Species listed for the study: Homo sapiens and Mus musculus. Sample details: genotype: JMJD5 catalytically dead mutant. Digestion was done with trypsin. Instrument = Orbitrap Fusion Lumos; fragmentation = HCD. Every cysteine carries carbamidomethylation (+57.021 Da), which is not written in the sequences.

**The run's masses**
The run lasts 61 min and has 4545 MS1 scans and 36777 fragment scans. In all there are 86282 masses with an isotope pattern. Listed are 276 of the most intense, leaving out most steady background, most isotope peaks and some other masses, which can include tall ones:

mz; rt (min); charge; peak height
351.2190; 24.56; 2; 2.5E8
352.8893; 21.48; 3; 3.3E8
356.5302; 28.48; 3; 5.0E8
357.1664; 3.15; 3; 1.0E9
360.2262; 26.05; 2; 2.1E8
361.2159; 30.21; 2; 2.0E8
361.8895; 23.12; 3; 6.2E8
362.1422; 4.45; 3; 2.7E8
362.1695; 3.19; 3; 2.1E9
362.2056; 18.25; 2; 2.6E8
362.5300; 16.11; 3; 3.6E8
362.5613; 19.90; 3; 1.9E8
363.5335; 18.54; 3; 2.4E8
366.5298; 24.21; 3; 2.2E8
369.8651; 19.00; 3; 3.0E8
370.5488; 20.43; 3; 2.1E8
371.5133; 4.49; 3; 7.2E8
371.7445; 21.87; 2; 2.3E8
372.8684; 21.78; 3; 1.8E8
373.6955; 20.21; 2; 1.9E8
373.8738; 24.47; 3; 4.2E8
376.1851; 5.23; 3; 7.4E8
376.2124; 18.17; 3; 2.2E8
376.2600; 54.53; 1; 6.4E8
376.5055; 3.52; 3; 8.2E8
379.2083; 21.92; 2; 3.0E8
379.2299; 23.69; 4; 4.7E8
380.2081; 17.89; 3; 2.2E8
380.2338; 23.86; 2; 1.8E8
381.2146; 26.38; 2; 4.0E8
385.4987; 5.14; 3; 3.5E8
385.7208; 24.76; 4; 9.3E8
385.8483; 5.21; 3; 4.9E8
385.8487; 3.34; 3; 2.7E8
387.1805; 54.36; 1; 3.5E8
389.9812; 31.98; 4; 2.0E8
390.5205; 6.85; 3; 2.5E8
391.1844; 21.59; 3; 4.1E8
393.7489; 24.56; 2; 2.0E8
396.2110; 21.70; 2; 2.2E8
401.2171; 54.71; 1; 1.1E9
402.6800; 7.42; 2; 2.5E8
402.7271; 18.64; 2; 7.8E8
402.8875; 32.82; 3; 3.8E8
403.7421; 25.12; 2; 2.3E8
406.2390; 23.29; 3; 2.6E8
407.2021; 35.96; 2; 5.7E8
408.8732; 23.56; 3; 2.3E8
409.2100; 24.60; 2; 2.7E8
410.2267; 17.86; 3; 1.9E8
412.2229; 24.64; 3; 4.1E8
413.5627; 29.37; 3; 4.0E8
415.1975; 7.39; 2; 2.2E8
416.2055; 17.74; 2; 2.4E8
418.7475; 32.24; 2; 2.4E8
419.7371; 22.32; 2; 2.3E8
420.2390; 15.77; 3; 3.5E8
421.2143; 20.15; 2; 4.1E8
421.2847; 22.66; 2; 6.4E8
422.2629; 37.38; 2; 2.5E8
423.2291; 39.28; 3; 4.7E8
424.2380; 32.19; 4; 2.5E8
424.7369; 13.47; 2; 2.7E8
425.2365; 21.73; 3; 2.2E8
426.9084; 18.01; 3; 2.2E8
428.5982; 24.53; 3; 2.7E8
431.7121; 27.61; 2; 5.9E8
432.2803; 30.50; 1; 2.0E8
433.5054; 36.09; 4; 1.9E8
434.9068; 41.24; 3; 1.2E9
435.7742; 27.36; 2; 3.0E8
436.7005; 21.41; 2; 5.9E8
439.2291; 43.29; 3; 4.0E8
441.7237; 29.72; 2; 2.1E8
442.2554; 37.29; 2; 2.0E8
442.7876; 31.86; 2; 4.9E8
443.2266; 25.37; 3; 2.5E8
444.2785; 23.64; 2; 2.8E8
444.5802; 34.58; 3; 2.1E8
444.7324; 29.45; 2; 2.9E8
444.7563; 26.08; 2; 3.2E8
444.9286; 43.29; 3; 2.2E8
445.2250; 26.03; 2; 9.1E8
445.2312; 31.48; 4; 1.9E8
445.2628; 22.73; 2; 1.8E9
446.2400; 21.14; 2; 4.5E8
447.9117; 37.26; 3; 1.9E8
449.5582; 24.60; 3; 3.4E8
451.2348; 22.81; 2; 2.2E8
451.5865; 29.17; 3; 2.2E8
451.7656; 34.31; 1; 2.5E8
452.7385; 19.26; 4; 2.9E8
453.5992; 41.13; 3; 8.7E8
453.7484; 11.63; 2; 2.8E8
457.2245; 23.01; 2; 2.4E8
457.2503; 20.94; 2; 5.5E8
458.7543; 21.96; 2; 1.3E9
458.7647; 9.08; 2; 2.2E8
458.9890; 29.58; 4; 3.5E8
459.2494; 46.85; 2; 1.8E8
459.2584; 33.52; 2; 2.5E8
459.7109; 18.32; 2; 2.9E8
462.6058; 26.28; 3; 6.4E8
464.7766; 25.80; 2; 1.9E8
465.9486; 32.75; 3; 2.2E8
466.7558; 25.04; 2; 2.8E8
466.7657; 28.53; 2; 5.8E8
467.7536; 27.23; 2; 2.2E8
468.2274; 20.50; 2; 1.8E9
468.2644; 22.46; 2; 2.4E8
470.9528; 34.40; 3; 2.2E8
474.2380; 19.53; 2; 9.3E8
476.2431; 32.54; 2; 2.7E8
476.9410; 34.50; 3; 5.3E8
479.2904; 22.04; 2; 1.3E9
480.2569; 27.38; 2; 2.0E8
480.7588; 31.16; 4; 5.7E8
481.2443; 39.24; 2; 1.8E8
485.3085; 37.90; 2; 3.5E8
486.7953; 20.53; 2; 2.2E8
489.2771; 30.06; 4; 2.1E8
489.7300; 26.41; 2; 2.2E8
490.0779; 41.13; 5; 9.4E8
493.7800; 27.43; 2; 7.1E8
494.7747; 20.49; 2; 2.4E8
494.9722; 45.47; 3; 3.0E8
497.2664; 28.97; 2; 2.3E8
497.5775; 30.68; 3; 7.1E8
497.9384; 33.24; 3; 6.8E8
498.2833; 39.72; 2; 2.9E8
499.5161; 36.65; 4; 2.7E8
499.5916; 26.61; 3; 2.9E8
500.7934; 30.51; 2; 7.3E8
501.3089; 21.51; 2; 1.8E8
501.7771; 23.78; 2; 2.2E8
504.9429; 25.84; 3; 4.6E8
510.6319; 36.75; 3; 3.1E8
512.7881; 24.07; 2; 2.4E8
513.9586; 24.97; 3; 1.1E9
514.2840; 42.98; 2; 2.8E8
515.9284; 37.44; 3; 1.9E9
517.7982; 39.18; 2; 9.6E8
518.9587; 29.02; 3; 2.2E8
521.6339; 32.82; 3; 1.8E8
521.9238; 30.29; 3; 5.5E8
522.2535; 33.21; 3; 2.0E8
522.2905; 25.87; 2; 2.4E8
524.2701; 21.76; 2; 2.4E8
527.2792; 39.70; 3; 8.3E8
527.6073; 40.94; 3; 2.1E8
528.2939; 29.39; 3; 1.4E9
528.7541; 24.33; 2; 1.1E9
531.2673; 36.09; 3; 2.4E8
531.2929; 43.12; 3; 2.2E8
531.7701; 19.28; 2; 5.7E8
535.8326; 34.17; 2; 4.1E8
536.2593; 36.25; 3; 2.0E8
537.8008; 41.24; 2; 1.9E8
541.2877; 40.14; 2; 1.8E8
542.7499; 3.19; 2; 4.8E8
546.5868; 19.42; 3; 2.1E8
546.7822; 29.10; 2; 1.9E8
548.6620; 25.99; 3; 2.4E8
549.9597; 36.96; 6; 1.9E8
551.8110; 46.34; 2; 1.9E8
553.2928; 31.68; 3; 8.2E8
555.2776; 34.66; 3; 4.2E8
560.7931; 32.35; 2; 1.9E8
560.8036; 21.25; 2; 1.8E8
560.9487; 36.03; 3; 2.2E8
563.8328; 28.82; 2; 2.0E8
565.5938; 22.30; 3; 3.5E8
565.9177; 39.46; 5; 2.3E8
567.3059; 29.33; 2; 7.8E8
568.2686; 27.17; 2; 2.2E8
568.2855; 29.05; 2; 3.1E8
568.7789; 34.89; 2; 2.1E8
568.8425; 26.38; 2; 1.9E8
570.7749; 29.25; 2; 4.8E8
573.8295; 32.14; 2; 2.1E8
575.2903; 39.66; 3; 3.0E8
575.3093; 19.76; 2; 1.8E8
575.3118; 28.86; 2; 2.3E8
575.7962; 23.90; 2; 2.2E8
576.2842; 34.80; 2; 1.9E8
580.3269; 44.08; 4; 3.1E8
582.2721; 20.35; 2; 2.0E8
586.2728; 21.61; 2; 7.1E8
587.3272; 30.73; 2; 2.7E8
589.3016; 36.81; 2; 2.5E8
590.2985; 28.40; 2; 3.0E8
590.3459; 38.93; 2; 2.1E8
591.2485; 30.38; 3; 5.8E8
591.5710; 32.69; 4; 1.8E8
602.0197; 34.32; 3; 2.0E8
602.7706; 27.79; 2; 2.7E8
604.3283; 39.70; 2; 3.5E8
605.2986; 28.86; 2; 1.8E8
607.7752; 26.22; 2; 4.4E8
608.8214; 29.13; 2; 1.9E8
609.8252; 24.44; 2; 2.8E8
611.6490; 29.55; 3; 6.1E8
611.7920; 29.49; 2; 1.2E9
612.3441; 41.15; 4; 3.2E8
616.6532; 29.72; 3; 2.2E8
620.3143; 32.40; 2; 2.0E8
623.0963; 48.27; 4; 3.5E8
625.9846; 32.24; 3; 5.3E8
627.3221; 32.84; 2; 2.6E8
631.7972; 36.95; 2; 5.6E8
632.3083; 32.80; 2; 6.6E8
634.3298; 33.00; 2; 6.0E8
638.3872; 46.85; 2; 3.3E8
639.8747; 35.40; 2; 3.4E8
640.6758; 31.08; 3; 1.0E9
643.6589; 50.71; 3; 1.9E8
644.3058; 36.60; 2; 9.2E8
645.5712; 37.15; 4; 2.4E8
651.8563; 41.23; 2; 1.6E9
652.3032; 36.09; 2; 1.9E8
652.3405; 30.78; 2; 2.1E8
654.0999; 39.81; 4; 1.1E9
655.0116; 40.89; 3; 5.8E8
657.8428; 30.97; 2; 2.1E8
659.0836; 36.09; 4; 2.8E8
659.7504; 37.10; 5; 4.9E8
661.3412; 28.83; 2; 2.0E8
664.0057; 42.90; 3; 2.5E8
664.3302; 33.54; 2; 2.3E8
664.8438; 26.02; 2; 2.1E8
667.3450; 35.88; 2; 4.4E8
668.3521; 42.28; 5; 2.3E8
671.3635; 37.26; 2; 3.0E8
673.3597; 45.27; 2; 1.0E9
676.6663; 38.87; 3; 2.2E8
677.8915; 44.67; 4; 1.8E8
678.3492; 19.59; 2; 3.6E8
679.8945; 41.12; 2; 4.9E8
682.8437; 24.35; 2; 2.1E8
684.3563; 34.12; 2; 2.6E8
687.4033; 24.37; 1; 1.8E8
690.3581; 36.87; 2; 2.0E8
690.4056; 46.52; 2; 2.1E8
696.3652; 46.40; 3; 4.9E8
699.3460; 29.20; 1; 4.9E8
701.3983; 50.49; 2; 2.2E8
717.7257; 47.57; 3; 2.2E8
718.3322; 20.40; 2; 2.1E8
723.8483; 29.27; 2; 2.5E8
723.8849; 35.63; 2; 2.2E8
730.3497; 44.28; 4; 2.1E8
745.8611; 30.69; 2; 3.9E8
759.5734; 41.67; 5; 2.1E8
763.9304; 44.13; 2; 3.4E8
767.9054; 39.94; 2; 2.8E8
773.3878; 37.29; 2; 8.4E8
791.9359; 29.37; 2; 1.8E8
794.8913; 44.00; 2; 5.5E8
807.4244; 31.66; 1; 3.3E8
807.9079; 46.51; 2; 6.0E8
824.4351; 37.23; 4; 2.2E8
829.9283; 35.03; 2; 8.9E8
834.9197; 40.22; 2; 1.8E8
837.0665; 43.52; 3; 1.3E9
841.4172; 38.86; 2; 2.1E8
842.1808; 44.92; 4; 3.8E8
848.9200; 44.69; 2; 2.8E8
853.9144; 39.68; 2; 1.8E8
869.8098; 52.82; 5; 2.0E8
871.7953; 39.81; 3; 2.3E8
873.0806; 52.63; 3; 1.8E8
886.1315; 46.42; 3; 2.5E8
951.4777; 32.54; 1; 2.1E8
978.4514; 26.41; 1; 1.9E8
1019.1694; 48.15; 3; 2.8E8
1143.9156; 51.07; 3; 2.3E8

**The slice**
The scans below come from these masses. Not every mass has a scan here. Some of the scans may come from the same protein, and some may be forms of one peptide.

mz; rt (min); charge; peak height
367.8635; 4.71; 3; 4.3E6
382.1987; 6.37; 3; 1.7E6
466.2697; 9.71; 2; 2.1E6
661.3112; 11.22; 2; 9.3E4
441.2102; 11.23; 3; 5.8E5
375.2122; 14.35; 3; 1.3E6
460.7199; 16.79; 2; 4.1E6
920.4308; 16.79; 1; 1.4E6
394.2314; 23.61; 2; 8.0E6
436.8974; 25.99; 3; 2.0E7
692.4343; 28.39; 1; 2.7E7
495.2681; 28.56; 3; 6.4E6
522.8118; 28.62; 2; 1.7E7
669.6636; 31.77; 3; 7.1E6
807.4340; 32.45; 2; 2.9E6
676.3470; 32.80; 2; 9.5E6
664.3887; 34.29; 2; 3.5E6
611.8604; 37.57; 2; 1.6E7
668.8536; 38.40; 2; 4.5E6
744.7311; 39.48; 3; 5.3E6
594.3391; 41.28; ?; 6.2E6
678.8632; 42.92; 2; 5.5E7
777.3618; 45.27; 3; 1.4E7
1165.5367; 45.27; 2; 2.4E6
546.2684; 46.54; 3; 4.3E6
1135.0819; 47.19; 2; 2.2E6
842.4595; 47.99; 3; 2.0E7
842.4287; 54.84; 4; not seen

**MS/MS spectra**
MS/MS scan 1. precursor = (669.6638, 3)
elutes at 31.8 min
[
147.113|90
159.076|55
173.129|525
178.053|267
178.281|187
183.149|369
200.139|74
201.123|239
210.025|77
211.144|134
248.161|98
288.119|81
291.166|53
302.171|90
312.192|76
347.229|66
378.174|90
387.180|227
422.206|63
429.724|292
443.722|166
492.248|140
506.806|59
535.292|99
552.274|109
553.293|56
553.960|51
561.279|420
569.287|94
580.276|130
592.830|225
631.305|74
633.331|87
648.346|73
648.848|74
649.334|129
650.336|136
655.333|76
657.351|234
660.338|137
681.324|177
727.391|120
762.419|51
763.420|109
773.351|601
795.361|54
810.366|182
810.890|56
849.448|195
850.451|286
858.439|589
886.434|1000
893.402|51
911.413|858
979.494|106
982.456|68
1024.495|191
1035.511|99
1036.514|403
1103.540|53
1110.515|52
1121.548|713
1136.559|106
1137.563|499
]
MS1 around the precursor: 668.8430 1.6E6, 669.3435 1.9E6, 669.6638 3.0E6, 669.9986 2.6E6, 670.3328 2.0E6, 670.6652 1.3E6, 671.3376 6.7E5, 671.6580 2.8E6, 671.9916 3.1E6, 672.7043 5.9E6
Assignment: MRHGFSGIPITETGTMGSK
Match confidence: secure
From: Inosine-5'-monophosphate dehydrogenase 1 (IMPDH1, P20839)
Fragment matches: 147.113 -> y1, 291.166 -> y3, 422.206 -> y4, 580.276 -> y6, 681.324 -> y7, 810.366 -> y8, 911.413 -> y9, 1024.495 -> y10, 1121.548 -> y11, 561.279 -> y11++, 773.351 -> b7, 387.180 -> b7++, 886.434 -> b8, 443.722 -> b8++, 492.248 -> b9++, 893.402 -> y9-H2O, 1103.540 -> y11-H2O, 552.274 -> y11-H2O++, 378.174 -> b7-H2O++, 858.439 -> a8, 159.076 -> internal TG, 183.149 -> internal IP-CO, 211.144 -> internal IP, 288.119 -> internal ETG, 312.192 -> internal PIT

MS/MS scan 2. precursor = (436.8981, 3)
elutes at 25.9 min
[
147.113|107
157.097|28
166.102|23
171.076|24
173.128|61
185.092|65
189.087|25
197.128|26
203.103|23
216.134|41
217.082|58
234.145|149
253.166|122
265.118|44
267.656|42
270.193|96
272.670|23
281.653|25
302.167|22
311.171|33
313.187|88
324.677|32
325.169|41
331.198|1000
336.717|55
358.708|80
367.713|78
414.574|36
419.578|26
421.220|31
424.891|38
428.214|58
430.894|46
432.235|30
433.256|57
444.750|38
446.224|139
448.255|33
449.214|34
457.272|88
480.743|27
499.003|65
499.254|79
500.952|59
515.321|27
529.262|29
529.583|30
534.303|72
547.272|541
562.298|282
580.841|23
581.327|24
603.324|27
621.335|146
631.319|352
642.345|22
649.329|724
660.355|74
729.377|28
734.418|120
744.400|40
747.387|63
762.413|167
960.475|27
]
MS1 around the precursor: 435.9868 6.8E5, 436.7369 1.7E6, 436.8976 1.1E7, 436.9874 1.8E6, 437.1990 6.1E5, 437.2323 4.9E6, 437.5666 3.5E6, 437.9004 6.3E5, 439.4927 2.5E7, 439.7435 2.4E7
Assignment: IRYESLTDPSK
Match confidence: secure
From: Heat shock protein HSP 90-beta (HSP90AB1, P08238) (or a close relative)
Fragment matches: 147.113 -> y1, 234.145 -> y2, 331.198 -> y3, 166.102 -> y3++, 446.224 -> y4, 547.272 -> y5, 660.355 -> y6, 747.387 -> y7, 270.193 -> b2, 433.256 -> b3, 562.298 -> b4, 281.653 -> b4++, 649.329 -> b5, 325.169 -> b5++, 762.413 -> b6, 432.235 -> b7++, 216.134 -> y2-H2O, 313.187 -> y3-H2O, 157.097 -> y3-H2O++, 428.214 -> y4-H2O, 529.262 -> y5-H2O, 642.345 -> y6-H2O, 729.377 -> y7-H2O, 253.166 -> b2-NH3, 631.319 -> b5-H2O, 744.400 -> b6-H2O, 960.475 -> b8-H2O, 480.743 -> b8-H2O++, 534.303 -> a4, 621.335 -> a5, 734.418 -> a6, 430.894 -> precursor-H2O+++, 185.092 -> internal PS, 189.087 -> internal ES-CO, 217.082 -> internal ES, 449.214 -> internal RYE

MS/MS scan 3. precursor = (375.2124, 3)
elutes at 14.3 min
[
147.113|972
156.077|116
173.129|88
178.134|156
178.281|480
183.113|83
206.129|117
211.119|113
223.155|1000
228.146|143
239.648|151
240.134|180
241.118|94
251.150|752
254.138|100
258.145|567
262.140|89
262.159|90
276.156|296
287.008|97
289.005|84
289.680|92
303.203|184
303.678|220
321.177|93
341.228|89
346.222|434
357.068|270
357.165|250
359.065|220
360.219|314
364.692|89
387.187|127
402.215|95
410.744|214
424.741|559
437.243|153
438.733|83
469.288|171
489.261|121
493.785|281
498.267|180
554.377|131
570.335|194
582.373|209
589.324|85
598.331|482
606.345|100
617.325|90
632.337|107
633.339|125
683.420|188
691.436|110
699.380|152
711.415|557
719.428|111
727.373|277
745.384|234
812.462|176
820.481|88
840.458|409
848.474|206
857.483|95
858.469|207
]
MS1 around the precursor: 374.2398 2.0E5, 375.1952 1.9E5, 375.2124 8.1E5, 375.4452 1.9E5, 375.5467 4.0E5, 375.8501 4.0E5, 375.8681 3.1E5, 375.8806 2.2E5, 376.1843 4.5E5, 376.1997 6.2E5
Assignment: HLARQLEEK
Match confidence: secure
From: MICOS complex subunit MIC19 (CHCHD3, Q9NX63)
Fragment matches: 147.113 -> y1, 276.156 -> y2, 437.243 -> y7++, 493.785 -> y8++, 251.150 -> b2, 239.648 -> b4++, 606.345 -> b5, 303.678 -> b5++, 719.428 -> b6, 360.219 -> b6++, 848.474 -> b7, 424.741 -> b7++, 489.261 -> b8++, 258.145 -> y2-H2O, 387.187 -> y3-H2O, 589.324 -> b5-NH3, 223.155 -> a2, 691.436 -> a6, 820.481 -> a7, 228.146 -> internal AR, 341.228 -> internal LAR, 469.288 -> internal LARQ

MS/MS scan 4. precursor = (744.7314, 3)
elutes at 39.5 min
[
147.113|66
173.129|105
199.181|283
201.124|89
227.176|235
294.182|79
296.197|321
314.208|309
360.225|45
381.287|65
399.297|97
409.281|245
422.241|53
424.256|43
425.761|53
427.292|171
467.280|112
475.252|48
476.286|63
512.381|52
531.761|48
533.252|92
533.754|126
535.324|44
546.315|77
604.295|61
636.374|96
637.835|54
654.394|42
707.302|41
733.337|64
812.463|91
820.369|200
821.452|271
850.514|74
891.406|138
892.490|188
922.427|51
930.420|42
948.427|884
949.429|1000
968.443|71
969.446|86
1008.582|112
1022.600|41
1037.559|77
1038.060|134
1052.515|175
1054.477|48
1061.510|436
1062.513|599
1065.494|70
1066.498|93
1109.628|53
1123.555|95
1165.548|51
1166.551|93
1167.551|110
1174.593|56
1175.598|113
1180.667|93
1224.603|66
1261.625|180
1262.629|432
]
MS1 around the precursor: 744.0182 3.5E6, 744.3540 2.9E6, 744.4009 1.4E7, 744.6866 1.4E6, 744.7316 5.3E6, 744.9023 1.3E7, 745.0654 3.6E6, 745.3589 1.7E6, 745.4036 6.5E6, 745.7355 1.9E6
Assignment: SAPSIRLSPVTACAGQTLQFK
Match confidence: secure
From: NHL repeat-containing protein 2 (NHLRC2, Q8NBF2)
Fragment matches: 147.113 -> y1, 294.182 -> y2, 422.241 -> y3, 535.324 -> y4, 636.374 -> y5, 821.452 -> y7, 892.490 -> y8, 1052.515 -> y9, 1123.555 -> y10, 1224.603 -> y11, 1037.559 -> y19++, 812.463 -> b8, 1008.582 -> b10, 1109.628 -> b11, 1180.667 -> b12, 604.295 -> y11-NH3++, 546.315 -> b11-H2O++, 1038.060 -> y19++ M+1
Probable second peptide in the scan: LLSILGASEEDNVK, 2+, precursor 744.40. Ions: 227.176 -> b2, 314.208 -> b3, 360.225 -> y3, 427.292 -> b4, 475.252 -> y4, 733.337 -> y6, 820.369 -> y7, 891.406 -> y8, 948.427 -> y9, 1061.510 -> y10, 1174.593 -> y11, 1261.625 -> y12

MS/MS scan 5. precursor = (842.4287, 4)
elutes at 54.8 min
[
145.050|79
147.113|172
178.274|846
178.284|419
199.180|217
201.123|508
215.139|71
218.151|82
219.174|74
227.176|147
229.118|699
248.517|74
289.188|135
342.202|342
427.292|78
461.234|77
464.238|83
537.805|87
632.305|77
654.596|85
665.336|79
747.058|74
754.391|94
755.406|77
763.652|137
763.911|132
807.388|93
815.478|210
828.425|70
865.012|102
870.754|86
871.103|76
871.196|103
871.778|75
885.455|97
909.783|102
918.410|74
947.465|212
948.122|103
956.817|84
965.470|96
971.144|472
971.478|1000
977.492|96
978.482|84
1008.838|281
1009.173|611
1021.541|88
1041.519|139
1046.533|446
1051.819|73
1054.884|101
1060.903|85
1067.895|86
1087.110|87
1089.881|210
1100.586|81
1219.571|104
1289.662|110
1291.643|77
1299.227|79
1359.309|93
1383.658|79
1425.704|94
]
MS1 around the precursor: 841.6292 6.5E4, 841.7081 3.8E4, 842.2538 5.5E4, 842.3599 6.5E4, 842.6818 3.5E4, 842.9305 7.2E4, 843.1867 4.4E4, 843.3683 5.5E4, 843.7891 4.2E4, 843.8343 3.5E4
Assignment: no confident match

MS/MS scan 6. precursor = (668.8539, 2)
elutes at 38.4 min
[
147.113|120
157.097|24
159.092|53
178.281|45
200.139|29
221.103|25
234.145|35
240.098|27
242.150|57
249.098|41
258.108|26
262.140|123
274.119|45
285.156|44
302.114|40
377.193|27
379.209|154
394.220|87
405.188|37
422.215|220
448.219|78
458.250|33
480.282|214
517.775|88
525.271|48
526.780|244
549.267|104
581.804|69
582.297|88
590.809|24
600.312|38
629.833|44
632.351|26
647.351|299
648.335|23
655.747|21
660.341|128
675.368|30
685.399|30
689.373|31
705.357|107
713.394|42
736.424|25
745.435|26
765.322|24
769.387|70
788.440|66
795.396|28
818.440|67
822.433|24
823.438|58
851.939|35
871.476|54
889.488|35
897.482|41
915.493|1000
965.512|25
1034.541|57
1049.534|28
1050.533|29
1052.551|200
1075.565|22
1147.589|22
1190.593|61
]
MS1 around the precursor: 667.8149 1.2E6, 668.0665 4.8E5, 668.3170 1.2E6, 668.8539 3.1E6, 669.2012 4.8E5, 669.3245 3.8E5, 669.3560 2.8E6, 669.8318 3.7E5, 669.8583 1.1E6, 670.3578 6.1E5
Assignment: [+43.0058]-LQHPLGVTWDK
Match confidence: probable
From: NHL repeat-containing protein 2 (NHLRC2, Q8NBF2)
Fragment matches: 147.113 -> y1, 262.140 -> y2, 448.219 -> y3, 549.267 -> y4, 648.335 -> y5, 705.357 -> y6, 818.440 -> y7, 915.493 -> y8, 458.250 -> y8++, 1052.551 -> y9, 526.780 -> y9++, 590.809 -> y10++, 157.097 -> b1, 285.156 -> b2, 422.215 -> b3, 632.351 -> b5, 689.373 -> b6, 788.440 -> b7, 889.488 -> b8, 1075.565 -> b9, 1190.593 -> b10, 897.482 -> y8-H2O, 1034.541 -> y9-H2O, 517.775 -> y9-H2O++, 581.804 -> y10-H2O++, 582.297 -> y10-NH3++, 405.188 -> b3-NH3, 871.476 -> b8-H2O, 394.220 -> a3, 660.341 -> precursor-NH3++, 274.119 -> internal WD-CO, 302.114 -> internal WD, 159.092 -> imm. W

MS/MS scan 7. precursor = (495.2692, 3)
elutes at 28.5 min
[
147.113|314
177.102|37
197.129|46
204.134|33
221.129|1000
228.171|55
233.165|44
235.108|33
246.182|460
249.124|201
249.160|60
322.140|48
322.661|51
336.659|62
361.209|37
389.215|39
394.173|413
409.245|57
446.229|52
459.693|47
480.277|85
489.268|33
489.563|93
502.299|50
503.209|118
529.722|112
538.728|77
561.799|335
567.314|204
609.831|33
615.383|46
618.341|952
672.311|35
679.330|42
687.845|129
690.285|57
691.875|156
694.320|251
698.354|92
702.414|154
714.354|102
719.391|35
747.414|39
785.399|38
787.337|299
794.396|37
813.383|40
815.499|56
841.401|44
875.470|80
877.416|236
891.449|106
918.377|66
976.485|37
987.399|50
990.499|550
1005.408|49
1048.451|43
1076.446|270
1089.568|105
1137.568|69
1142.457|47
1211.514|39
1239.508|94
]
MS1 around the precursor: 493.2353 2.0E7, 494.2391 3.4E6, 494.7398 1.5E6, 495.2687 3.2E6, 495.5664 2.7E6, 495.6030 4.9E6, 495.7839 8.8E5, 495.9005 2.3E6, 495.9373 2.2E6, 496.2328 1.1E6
Assignment: TFLYSRQVQDVK
Match confidence: secure
From: Isoform 2 of HBS1-like protein (HBS1L, Q9Y450-2)
Fragment matches: 147.113 -> y1, 246.182 -> y2, 361.209 -> y3, 489.268 -> y4, 561.799 -> y9++, 618.341 -> y10++, 691.875 -> y11++, 249.124 -> b2, 228.171 -> y2-H2O, 609.831 -> y10-NH3++, 221.129 -> a2

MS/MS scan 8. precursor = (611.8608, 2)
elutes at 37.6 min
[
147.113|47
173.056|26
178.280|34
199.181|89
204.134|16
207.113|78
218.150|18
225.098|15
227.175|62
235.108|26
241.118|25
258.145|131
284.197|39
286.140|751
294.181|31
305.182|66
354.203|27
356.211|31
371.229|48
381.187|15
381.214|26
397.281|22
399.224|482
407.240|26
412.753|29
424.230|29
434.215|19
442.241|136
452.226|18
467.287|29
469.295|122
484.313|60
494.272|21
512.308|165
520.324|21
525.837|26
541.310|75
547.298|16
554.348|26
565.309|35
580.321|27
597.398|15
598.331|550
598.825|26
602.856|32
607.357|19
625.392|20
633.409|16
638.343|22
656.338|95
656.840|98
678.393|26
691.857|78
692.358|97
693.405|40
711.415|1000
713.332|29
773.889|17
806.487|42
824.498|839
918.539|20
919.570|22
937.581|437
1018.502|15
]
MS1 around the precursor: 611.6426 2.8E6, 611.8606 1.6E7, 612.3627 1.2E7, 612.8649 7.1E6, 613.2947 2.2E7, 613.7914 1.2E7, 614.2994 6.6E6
Assignment: DGLLIIGVHSAK
Match confidence: secure
From: NHL repeat-containing protein 2 (NHLRC2, Q8NBF2)
Fragment matches: 147.113 -> y1, 218.150 -> y2, 305.182 -> y3, 442.241 -> y4, 541.310 -> y5, 598.331 -> y6, 711.415 -> y7, 356.211 -> y7++, 824.498 -> y8, 412.753 -> y8++, 937.581 -> y9, 469.295 -> y9++, 525.837 -> y10++, 554.348 -> y11++, 173.056 -> b2, 286.140 -> b3, 399.224 -> b4, 512.308 -> b5, 625.392 -> b6, 918.539 -> b9, 424.230 -> y4-H2O, 580.321 -> y6-H2O, 693.405 -> y7-H2O, 806.487 -> y8-H2O, 919.570 -> y9-H2O, 381.214 -> b4-H2O, 258.145 -> a3, 371.229 -> a4, 484.313 -> a5, 597.398 -> a6, 602.856 -> precursor-H2O++, 199.181 -> internal LL-CO, 225.098 -> internal HS, 227.175 -> internal LL, 284.197 -> internal GLL, 381.187 -> internal GVHS, 397.281 -> internal GLLI, 407.240 -> internal IGVH

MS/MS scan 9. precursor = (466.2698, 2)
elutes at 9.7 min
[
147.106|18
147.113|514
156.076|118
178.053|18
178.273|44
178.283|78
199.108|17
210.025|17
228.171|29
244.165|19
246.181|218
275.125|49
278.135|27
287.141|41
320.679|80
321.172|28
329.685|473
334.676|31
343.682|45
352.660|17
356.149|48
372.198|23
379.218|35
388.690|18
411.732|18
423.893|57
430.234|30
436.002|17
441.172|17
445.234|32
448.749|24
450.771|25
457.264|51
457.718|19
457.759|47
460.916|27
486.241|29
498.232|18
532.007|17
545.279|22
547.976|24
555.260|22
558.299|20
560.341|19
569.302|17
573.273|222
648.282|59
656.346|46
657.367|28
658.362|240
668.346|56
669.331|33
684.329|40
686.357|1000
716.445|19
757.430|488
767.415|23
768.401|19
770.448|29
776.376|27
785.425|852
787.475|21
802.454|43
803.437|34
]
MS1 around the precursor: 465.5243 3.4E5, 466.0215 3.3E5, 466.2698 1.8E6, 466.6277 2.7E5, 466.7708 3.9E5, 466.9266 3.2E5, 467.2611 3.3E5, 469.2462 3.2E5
Assignment: GSARNSLVK
Match confidence: secure
From: Coilin (COIL, P38432)
Fragment matches: 147.113 -> y1, 246.181 -> y2, 560.341 -> y5, 716.445 -> y6, 787.475 -> y7, 372.198 -> b4, 486.241 -> b5, 573.273 -> b6, 287.141 -> b6++, 686.357 -> b7, 343.682 -> b7++, 785.425 -> b8, 228.171 -> y2-H2O, 770.448 -> y7-NH3, 555.260 -> b6-H2O, 278.135 -> b6-H2O++, 668.346 -> b7-H2O, 669.331 -> b7-NH3, 334.676 -> b7-H2O++, 767.415 -> b8-H2O, 768.401 -> b8-NH3, 545.279 -> a6, 658.362 -> a7, 757.430 -> a8, 457.264 -> precursor-H2O++, 457.759 -> precursor-NH3++

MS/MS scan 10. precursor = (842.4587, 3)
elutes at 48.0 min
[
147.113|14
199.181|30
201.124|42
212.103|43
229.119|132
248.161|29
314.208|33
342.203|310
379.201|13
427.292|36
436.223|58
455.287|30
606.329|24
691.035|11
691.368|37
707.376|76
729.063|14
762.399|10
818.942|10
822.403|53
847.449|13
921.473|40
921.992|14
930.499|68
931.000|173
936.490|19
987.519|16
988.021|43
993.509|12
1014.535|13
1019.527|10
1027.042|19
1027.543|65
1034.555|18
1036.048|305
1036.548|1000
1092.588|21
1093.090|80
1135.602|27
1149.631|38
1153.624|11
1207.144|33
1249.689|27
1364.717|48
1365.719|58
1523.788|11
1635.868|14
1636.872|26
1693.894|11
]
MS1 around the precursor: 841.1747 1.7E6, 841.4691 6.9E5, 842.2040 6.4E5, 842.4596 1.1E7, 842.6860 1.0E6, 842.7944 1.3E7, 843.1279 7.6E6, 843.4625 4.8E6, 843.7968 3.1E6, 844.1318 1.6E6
Assignment: IDIIPNPQERTLTLVDTGIGMTK
Match confidence: secure
From: Heat shock protein HSP 90-beta (HSP90AB1, P08238)
Fragment matches: 147.113 -> y1, 248.161 -> y2, 379.201 -> y3, 436.223 -> y4, 606.329 -> y6, 707.376 -> y7, 822.403 -> y8, 921.473 -> y9, 1034.555 -> y10, 1135.602 -> y11, 930.499 -> y17++, 987.519 -> y18++, 1036.048 -> y19++, 1092.588 -> y20++, 229.119 -> b2, 342.203 -> b3, 455.287 -> b4, 921.992 -> y17-NH3++, 1027.042 -> y19-H2O++, 1027.543 -> y19-NH3++, 201.124 -> a2, 314.208 -> a3, 427.292 -> a4, 212.103 -> internal PN

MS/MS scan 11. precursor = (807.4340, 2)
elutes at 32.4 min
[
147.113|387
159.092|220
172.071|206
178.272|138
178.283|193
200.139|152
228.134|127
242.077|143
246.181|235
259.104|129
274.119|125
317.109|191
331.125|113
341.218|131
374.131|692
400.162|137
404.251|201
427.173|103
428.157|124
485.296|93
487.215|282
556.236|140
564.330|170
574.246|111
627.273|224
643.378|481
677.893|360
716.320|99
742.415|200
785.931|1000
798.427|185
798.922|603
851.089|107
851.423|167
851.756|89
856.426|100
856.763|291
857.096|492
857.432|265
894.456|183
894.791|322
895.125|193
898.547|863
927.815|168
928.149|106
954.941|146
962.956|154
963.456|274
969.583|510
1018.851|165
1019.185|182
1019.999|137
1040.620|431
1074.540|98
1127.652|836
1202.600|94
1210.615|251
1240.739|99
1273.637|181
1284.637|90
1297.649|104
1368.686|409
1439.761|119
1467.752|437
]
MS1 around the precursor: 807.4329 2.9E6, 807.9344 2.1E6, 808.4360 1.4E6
Assignment: [+43.0058]-SEGGLSAAPARAVSAVK
Match confidence: probable
From: AP-3 complex subunit sigma-2 (AP3S2, P59780) (or a close relative)
Fragment matches: 147.113 -> y1, 246.181 -> y2, 404.251 -> y4, 898.547 -> y9, 969.583 -> y10, 485.296 -> y10++, 1040.620 -> y11, 1127.652 -> y12, 564.330 -> y12++, 1240.739 -> y13, 677.893 -> y15++, 742.415 -> y16++, 317.109 -> b3, 374.131 -> b4, 487.215 -> b5, 574.246 -> b6, 716.320 -> b8, 1210.615 -> b13, 1297.649 -> b14, 1368.686 -> b15, 1467.752 -> b16, 242.077 -> b2-H2O, 556.236 -> b6-H2O, 627.273 -> b7-H2O, 1439.761 -> a16, 798.427 -> precursor-H2O++, 798.922 -> precursor-NH3++, 228.134 -> internal GGL

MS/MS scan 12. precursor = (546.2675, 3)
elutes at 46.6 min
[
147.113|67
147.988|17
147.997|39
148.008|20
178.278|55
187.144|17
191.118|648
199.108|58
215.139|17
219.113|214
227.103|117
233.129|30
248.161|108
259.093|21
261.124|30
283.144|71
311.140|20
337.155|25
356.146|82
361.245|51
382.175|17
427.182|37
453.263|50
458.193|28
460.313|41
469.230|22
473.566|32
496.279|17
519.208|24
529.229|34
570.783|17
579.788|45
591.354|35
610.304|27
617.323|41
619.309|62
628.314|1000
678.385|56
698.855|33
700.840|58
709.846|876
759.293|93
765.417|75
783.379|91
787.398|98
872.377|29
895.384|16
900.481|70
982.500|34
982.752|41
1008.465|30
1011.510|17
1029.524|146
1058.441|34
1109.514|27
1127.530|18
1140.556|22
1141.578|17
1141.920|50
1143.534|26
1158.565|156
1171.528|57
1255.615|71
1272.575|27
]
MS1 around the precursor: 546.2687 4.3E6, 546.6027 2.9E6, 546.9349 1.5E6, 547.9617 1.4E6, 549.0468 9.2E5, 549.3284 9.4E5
Assignment: unassigned

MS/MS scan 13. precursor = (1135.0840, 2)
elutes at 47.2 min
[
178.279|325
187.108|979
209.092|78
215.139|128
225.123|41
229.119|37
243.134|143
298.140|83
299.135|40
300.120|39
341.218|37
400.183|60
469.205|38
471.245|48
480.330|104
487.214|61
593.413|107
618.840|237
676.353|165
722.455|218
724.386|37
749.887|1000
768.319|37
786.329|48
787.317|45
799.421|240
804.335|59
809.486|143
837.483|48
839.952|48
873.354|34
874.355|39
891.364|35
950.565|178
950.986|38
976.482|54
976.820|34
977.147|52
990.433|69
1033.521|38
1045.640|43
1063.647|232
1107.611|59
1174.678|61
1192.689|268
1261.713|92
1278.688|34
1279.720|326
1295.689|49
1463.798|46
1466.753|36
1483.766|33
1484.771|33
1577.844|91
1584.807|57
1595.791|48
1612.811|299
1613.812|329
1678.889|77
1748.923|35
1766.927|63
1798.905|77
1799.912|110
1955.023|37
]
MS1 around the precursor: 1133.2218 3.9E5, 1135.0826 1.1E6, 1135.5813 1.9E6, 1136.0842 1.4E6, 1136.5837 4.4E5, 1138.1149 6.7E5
Assignment: ELIDPRLIIESPSNTSSTEPA
Match confidence: secure
From: Coilin (COIL, P38432)
Fragment matches: 187.108 -> y2, 990.433 -> y10, 1798.905 -> y17, 243.134 -> b2, 471.245 -> b4, 724.386 -> b6, 837.483 -> b7, 950.565 -> b8, 1063.647 -> b9, 1192.689 -> b10, 1279.720 -> b11, 1463.798 -> b13, 1577.844 -> b14, 1678.889 -> b15, 839.952 -> b15++, 298.140 -> y3-H2O, 225.123 -> b2-H2O, 1045.640 -> b9-H2O, 1174.678 -> b10-H2O, 1261.713 -> b11-H2O, 1748.923 -> b16-NH3, 1033.521 -> b19-NH3++, 215.139 -> a2, 809.486 -> a7, 229.119 -> internal ID, 299.135 -> internal PSN, 400.183 -> internal PSNT, 480.330 -> internal PRLI, 487.214 -> internal PSNTS, 593.413 -> internal PRLII, 722.455 -> internal PRLIIE, 1799.912 -> y17 M+1

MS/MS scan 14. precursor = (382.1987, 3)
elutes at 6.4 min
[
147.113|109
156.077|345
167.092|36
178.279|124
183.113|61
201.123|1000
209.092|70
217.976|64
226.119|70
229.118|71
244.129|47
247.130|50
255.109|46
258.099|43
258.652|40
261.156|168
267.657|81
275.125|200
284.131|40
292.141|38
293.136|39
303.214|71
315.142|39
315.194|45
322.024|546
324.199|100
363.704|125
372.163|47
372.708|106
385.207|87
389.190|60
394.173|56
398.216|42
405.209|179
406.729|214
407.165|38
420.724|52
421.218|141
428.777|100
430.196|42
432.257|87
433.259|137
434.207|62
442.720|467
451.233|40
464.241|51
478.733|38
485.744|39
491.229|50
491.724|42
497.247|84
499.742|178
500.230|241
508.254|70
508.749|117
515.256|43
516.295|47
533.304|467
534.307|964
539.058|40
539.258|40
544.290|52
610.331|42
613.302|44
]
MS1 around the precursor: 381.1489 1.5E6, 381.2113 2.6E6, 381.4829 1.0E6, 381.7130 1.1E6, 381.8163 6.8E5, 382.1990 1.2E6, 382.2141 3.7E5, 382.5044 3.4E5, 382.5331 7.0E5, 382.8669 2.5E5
Assignment: [+43.0058]-DRGQIRDNK
Match confidence: uncertain
From: NHL repeat-containing protein 2 (NHLRC2, Q8NBF2), if the peptide is right
Fragment matches: 147.113 -> y1, 261.156 -> y2, 315.142 -> b2, 372.163 -> b3, 613.302 -> b5, 385.207 -> b6++, 442.720 -> b7++, 499.742 -> b8++, 244.129 -> y2-NH3, 515.256 -> y4-NH3, 434.207 -> b7-NH3++, 491.229 -> b8-NH3++

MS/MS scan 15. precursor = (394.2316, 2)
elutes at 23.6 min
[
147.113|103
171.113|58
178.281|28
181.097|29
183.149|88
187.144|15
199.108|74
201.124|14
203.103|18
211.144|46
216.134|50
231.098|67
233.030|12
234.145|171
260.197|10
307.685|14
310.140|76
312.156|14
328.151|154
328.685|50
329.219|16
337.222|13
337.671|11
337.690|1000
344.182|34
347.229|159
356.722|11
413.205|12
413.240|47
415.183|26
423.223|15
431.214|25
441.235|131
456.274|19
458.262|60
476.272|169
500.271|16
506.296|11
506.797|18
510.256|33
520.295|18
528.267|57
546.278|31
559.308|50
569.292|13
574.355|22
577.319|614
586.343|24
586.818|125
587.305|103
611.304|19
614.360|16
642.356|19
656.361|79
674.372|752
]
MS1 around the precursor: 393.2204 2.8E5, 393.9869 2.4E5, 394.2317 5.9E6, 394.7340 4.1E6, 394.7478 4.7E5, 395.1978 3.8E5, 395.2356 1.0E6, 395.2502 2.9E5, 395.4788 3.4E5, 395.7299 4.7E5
Assignment: LPTELSK
Match confidence: secure
From: Coilin (COIL, P38432)
Fragment matches: 147.113 -> y1, 234.145 -> y2, 347.229 -> y3, 476.272 -> y4, 577.319 -> y5, 674.372 -> y6, 337.690 -> y6++, 211.144 -> b2, 441.235 -> b4, 216.134 -> y2-H2O, 329.219 -> y3-H2O, 458.262 -> y4-H2O, 559.308 -> y5-H2O, 656.361 -> y6-H2O, 328.685 -> y6-H2O++, 423.223 -> b4-H2O, 183.149 -> a2, 413.240 -> a4, 171.113 -> internal PT-CO, 181.097 -> internal PT-H2O, 199.108 -> internal PT, 201.124 -> internal LS, 203.103 -> internal TE-CO, 231.098 -> internal TE, 310.140 -> internal PTE-H2O, 328.151 -> internal PTE, 344.182 -> internal TEL, 431.214 -> internal TELS, 528.267 -> internal PTELS

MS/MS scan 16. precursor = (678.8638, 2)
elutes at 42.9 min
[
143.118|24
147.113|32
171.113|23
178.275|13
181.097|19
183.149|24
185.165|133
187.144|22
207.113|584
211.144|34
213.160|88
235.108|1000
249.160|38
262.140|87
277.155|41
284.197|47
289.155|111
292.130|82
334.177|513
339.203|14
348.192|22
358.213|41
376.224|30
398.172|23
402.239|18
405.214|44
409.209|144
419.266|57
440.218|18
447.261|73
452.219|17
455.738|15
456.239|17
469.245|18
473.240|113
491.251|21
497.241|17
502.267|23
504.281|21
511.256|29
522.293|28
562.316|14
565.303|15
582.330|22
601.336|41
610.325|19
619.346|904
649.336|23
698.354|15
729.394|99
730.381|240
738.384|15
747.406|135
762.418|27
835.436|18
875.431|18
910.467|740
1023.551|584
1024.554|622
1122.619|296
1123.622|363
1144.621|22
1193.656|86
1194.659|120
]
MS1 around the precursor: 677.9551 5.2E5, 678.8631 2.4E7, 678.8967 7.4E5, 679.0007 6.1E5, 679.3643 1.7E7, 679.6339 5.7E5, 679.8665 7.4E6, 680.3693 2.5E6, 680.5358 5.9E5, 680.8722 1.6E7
Assignment: YAVLYQPLFDK
Match confidence: secure
From: Nucleosome assembly protein 1-like 1 (NAP1L1, P55209)
Fragment matches: 147.113 -> y1, 262.140 -> y2, 409.209 -> y3, 522.293 -> y4, 619.346 -> y5, 747.406 -> y6, 910.467 -> y7, 455.738 -> y7++, 1023.551 -> y8, 1122.619 -> y9, 1193.656 -> y10, 235.108 -> b2, 334.177 -> b3, 447.261 -> b4, 610.325 -> b5, 738.384 -> b6, 835.436 -> b7, 504.281 -> y4-H2O, 601.336 -> y5-H2O, 729.394 -> y6-H2O, 730.381 -> y6-NH3, 207.113 -> a2, 419.266 -> a4, 582.330 -> a5, 143.118 -> internal AV-CO, 171.113 -> internal AV, 183.149 -> internal PL-CO, 185.165 -> internal VL-CO, 211.144 -> internal PL, 213.160 -> internal VL, 249.160 -> internal LY-CO, 277.155 -> internal LY, 284.197 -> internal AVL, 292.130 -> internal YQ, 339.203 -> internal QPL, 358.213 -> internal PLF, 376.224 -> internal VLY, 405.214 -> internal LYQ, 473.240 -> internal PLFD, 502.267 -> internal LYQP, 456.239 -> y7++ M+1, 1024.554 -> y8 M+1, 1123.622 -> y9 M+1, 1194.659 -> y10 M+1

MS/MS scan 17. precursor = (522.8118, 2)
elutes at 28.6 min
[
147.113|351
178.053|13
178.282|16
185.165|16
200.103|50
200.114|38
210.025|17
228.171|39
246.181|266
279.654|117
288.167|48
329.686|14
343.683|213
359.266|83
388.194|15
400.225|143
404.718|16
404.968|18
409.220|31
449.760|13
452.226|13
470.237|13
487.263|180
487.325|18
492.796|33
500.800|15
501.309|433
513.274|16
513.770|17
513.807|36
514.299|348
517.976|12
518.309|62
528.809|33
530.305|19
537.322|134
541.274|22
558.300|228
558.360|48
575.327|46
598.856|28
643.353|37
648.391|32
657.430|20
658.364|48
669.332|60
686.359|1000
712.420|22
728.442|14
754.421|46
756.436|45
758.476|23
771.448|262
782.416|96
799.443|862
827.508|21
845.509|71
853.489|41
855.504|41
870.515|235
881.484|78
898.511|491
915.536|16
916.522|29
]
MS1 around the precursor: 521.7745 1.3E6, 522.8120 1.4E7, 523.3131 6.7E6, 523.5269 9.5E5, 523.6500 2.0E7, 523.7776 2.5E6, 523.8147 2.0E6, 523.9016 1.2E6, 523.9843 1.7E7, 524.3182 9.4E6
Assignment: [+43.0058]-RSTVAQLVK
Match confidence: favoured
From: ATP synthase F(1) complex subunit alpha, mitochondrial (ATP5F1A, P25705), if the peptide is right
Fragment matches: 147.113 -> y1, 246.181 -> y2, 359.266 -> y3, 487.325 -> y4, 558.360 -> y5, 657.430 -> y6, 758.476 -> y7, 845.509 -> y8, 200.114 -> b1, 388.194 -> b3, 487.263 -> b4, 558.300 -> b5, 279.654 -> b5++, 686.359 -> b6, 343.683 -> b6++, 799.443 -> b7, 400.225 -> b7++, 898.511 -> b8, 449.760 -> b8++, 228.171 -> y2-H2O, 470.237 -> b4-NH3, 541.274 -> b5-NH3, 669.332 -> b6-NH3, 782.416 -> b7-NH3, 881.484 -> b8-NH3, 530.305 -> a5, 658.364 -> a6, 771.448 -> a7, 870.515 -> a8, 513.807 -> precursor-H2O++, 514.299 -> precursor-NH3++, 200.103 -> internal AQ

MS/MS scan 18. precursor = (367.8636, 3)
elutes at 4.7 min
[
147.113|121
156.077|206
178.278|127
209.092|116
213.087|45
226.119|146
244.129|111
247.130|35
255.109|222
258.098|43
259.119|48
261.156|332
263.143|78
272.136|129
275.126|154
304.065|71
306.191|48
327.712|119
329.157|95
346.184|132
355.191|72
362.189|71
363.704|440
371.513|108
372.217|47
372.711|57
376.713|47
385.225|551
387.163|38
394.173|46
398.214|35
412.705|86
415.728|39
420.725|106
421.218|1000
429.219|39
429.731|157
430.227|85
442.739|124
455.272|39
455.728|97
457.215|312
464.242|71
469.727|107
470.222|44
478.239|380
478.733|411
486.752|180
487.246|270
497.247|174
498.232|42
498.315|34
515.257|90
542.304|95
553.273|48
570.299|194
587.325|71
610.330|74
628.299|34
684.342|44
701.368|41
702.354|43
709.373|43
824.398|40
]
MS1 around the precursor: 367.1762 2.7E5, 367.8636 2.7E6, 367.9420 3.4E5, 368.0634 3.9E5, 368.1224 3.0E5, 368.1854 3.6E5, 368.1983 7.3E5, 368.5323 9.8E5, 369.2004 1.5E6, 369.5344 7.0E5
Assignment: DRGQIRDNK
Match confidence: secure
From: NHL repeat-containing protein 2 (NHLRC2, Q8NBF2)
Fragment matches: 147.113 -> y1, 261.156 -> y2, 415.728 -> y7++, 272.136 -> b2, 329.157 -> b3, 457.215 -> b4, 570.299 -> b5, 363.704 -> b6++, 421.218 -> b7++, 478.239 -> b8++, 244.129 -> y2-NH3, 515.257 -> y4-NH3, 255.109 -> b2-NH3, 156.077 -> b3-H2O++, 553.273 -> b5-NH3, 709.373 -> b6-NH3, 355.191 -> b6-NH3++, 824.398 -> b7-NH3, 412.705 -> b7-NH3++, 469.727 -> b8-NH3++, 429.219 -> a4, 542.304 -> a5, 362.189 -> precursor-NH3+++, 455.272 -> internal RGQI

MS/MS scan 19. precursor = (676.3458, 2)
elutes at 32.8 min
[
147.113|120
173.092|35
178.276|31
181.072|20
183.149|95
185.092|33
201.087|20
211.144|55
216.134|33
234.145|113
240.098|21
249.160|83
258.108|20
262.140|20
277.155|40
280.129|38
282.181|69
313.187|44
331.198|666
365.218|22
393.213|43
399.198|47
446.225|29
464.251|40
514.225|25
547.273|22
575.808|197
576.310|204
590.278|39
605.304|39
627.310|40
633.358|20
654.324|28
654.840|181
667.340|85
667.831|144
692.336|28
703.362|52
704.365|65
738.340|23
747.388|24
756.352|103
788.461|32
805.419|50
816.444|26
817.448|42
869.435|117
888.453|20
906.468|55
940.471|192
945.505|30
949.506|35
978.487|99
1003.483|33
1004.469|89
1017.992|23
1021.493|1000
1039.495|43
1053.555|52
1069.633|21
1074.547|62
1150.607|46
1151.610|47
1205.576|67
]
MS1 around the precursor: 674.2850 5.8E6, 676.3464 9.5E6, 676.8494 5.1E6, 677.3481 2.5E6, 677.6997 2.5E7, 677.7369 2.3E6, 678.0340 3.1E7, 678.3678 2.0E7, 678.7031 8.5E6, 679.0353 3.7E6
Compared with scan 2, this peptide measures about 43.00 Da heavier. Shared peaks include that scan's y1, y2, y3, y4, y5 and y7. Shifted by that mass: that scan's b4 to 605.304, b5 to 692.336, b6 to 805.419.
Assignment: [+43.0058]-IRYESLTDPSK
Match confidence: favoured
From: Heat shock protein HSP 90-beta (HSP90AB1, P08238) (or a close relative), if the peptide is right
Fragment matches: 147.113 -> y1, 234.145 -> y2, 331.198 -> y3, 446.225 -> y4, 547.273 -> y5, 747.388 -> y7, 1039.495 -> y9, 605.304 -> b4, 692.336 -> b5, 805.419 -> b6, 906.468 -> b7, 1021.493 -> b8, 1205.576 -> b10, 216.134 -> y2-H2O, 313.187 -> y3-H2O, 888.453 -> b7-H2O, 1003.483 -> b8-H2O, 1004.469 -> b8-NH3, 667.340 -> precursor-H2O++, 667.831 -> precursor-NH3++, 185.092 -> internal PS

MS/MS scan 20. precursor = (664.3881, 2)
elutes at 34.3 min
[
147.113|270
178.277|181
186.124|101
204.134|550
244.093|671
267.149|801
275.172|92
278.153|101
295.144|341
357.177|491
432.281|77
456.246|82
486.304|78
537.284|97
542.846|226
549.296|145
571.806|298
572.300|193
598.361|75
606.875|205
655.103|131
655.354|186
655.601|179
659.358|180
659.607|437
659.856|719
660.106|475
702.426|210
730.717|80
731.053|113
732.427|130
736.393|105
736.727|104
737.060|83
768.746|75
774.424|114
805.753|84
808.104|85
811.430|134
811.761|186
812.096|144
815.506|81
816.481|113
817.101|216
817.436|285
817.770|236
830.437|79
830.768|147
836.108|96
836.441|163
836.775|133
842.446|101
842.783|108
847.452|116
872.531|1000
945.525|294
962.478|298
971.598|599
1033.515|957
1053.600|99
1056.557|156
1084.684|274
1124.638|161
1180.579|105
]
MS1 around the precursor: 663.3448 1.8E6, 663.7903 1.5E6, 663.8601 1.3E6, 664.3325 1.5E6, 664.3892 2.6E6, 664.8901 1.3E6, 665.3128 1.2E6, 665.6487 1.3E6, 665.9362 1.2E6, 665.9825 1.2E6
Assignment: DQLVGLGRTLAGK
Match confidence: secure
From: Elongator complex protein 1 (ELP1, O95163)
Fragment matches: 147.113 -> y1, 204.134 -> y2, 275.172 -> y3, 702.426 -> y7, 815.506 -> y8, 872.531 -> y9, 971.598 -> y10, 486.304 -> y10++, 1084.684 -> y11, 542.846 -> y11++, 606.875 -> y12++, 244.093 -> b2, 357.177 -> b3, 456.246 -> b4, 1053.600 -> b10, 1124.638 -> b11, 186.124 -> y2-H2O, 598.361 -> y12-NH3++
Probable second peptide in the scan: FFADDTQAALTK, 2+, precursor 664.33. Ions: 295.144 -> b2, 432.281 -> y4, 732.427 -> y7, 847.452 -> y8, 962.478 -> y9, 1033.515 -> y10, 1180.579 -> y11

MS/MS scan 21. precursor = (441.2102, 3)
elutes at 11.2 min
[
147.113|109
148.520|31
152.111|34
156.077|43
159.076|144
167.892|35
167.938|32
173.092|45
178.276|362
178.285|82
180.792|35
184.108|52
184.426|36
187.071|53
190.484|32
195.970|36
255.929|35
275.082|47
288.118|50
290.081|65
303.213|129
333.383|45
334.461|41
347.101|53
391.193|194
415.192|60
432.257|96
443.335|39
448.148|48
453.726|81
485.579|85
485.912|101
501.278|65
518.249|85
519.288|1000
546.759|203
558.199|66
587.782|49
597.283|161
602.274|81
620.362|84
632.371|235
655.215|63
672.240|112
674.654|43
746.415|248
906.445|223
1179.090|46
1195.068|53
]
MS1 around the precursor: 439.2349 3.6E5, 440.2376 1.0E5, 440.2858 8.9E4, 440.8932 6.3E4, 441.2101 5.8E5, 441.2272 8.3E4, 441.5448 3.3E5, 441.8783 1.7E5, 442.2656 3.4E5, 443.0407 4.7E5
Assignment: GATGECNISERK
Match confidence: secure
From: BTB/POZ domain-containing protein KCTD3 (KCTD3, Q9Y597)
Fragment matches: 147.113 -> y1, 303.213 -> y2, 152.111 -> y2++, 432.257 -> y3, 519.288 -> y4, 632.371 -> y5, 746.415 -> y6, 906.445 -> y7, 453.726 -> y7++, 518.249 -> y8++, 546.759 -> y9++, 597.283 -> y10++, 501.278 -> y4-H2O, 558.199 -> b6-H2O, 672.240 -> b7-H2O, 159.076 -> internal TG, 173.092 -> internal AT, 187.071 -> internal GE, 275.082 -> internal CN, 288.118 -> internal TGE, 290.081 -> internal EC, 347.101 -> internal GEC, 448.148 -> internal TGEC

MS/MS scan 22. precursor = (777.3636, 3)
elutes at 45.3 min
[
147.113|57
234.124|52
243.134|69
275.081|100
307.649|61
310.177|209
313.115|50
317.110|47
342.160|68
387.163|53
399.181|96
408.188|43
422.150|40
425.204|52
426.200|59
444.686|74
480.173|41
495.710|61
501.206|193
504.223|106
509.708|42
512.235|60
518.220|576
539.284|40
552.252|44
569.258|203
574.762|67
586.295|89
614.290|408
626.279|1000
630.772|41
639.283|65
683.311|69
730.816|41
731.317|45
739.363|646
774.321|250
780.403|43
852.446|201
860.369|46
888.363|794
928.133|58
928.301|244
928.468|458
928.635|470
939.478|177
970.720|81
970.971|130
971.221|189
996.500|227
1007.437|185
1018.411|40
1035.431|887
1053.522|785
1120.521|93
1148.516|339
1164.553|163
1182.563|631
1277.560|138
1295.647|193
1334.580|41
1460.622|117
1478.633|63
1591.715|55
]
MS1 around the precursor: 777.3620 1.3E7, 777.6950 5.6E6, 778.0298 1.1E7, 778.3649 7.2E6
Assignment: RDDNICNFLEGGSLIGGSDYK
Match confidence: secure
From: AP-3 complex subunit sigma-2 (AP3S2, P59780) (or a close relative)
Fragment matches: 147.113 -> y1, 310.177 -> y2, 425.204 -> y3, 512.235 -> y4, 569.258 -> y5, 626.279 -> y6, 739.363 -> y7, 852.446 -> y8, 939.478 -> y9, 996.500 -> y10, 1053.522 -> y11, 1182.563 -> y12, 1295.647 -> y13, 387.163 -> b3, 501.206 -> b4, 614.290 -> b5, 307.649 -> b5++, 774.321 -> b6, 888.363 -> b7, 444.686 -> b7++, 1035.431 -> b8, 518.220 -> b8++, 1148.516 -> b9, 574.762 -> b9++, 1277.560 -> b10, 639.283 -> b10++, 1334.580 -> b11, 1478.633 -> b13, 1591.715 -> b14, 1164.553 -> y12-H2O, 1018.411 -> b8-NH3, 509.708 -> b8-NH3++, 630.772 -> b10-NH3++, 1460.622 -> b13-H2O, 730.816 -> b13-H2O++, 586.295 -> a5, 860.369 -> a7, 1007.437 -> a8, 1120.521 -> a9, 243.134 -> internal LE, 275.081 -> internal CN, 317.110 -> internal GGSD, 422.150 -> internal CNF, 731.317 -> b13-H2O++ M+1

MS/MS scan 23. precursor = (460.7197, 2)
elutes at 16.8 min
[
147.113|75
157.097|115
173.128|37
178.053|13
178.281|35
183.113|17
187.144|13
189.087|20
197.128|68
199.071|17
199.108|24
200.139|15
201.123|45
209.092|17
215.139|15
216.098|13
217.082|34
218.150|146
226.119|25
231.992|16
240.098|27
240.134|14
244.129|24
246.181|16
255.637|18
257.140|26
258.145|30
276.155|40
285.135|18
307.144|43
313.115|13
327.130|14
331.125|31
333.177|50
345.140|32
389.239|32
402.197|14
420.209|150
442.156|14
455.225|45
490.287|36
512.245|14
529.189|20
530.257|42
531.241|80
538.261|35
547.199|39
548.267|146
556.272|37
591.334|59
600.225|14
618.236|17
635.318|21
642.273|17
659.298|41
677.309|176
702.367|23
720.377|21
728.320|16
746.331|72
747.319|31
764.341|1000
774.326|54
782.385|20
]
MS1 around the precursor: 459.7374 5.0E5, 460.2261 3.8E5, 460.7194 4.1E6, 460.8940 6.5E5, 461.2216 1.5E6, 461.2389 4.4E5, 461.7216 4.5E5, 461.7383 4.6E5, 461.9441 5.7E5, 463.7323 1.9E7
Assignment: [+43.0058]-ISEQSDAK
Match confidence: probable
From: ATP synthase F(1) complex subunit alpha, mitochondrial (ATP5F1A, P25705)
Fragment matches: 147.113 -> y1, 218.150 -> y2, 333.177 -> y3, 420.209 -> y4, 548.267 -> y5, 677.309 -> y6, 764.341 -> y7, 157.097 -> b1, 244.129 -> b2, 774.326 -> b7, 200.139 -> y2-H2O, 201.123 -> y2-NH3, 402.197 -> y4-H2O, 530.257 -> y5-H2O, 531.241 -> y5-NH3, 659.298 -> y6-H2O, 746.331 -> y7-H2O, 747.319 -> y7-NH3, 226.119 -> b2-H2O, 189.087 -> internal SE-CO, 199.071 -> internal SE-H2O, 216.098 -> internal QS, 217.082 -> internal SE, 313.115 -> internal QSD-H2O, 327.130 -> internal SEQ-H2O, 331.125 -> internal QSD, 345.140 -> internal SEQ

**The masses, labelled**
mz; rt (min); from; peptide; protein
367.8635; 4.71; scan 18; DRGQIRDNK; NHLRC2
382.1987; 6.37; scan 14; [+43.0058]-DRGQIRDNK (uncertain); NHLRC2, if the peptide is right
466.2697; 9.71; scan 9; GSARNSLVK; COIL
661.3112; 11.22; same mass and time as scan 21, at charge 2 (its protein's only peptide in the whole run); GATGECNISERK; KCTD3 (rests on one peptide)
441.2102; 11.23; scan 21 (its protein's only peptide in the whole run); GATGECNISERK; KCTD3 (rests on one peptide)
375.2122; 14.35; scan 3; HLARQLEEK; CHCHD3
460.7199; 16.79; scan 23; [+43.0058]-ISEQSDAK; ATP5F1A
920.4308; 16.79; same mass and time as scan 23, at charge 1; [+43.0058]-ISEQSDAK; ATP5F1A
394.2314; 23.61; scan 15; LPTELSK; COIL
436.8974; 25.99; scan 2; IRYESLTDPSK; HSP90AB1 (or a close relative)
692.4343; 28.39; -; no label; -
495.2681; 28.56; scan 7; TFLYSRQVQDVK; HBS1L
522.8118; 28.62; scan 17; [+43.0058]-RSTVAQLVK (uncertain); ATP5F1A, if the peptide is right
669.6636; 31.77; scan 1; MRHGFSGIPITETGTMGSK; IMPDH1
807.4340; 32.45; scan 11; [+43.0058]-SEGGLSAAPARAVSAVK; AP3S2 (or a close relative)
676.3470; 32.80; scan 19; [+43.0058]-IRYESLTDPSK (uncertain); HSP90AB1 (or a close relative), if the peptide is right
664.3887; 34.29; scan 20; DQLVGLGRTLAGK; ELP1
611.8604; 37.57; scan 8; DGLLIIGVHSAK; NHLRC2
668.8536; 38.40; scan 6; [+43.0058]-LQHPLGVTWDK; NHLRC2
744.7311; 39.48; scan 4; SAPSIRLSPVTACAGQTLQFK; NHLRC2
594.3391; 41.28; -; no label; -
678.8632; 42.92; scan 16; YAVLYQPLFDK; NAP1L1
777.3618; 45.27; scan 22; RDDNICNFLEGGSLIGGSDYK; AP3S2 (or a close relative)
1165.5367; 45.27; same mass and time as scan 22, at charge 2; RDDNICNFLEGGSLIGGSDYK; AP3S2 (or a close relative)
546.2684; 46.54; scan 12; no label; -
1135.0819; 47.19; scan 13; ELIDPRLIIESPSNTSSTEPA; COIL
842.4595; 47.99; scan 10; IDIIPNPQERTLTLVDTGIGMTK; HSP90AB1
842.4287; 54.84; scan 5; no label; -

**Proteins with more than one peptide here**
- Scans 2 and 10: 2 peptides of Heat shock protein HSP 90-beta (HSP90AB1, P08238). These scans cover residues 54-64 and 73-95 of its 724 residues. 1 of the peptides could also come from a close relative. Scan 19 may belong here too.
- Scans 4, 6, 8 and 18: 4 peptides of NHL repeat-containing protein 2 (NHLRC2, Q8NBF2). These scans cover residues 111-122, 200-208, 474-484 and 597-617 of its 726 residues. Scan 14 may belong here too.
- Scans 9, 13 and 15: 3 peptides of Coilin (COIL, P38432). These scans cover residues 221-229, 275-281 and 556-576 of its 576 residues.
- Scans 11 and 22: 2 peptides of AP-3 complex subunit sigma-2 (AP3S2, P59780). These scans cover residues 42-62 and 150-166 of its 193 residues. Each could also come from a close relative.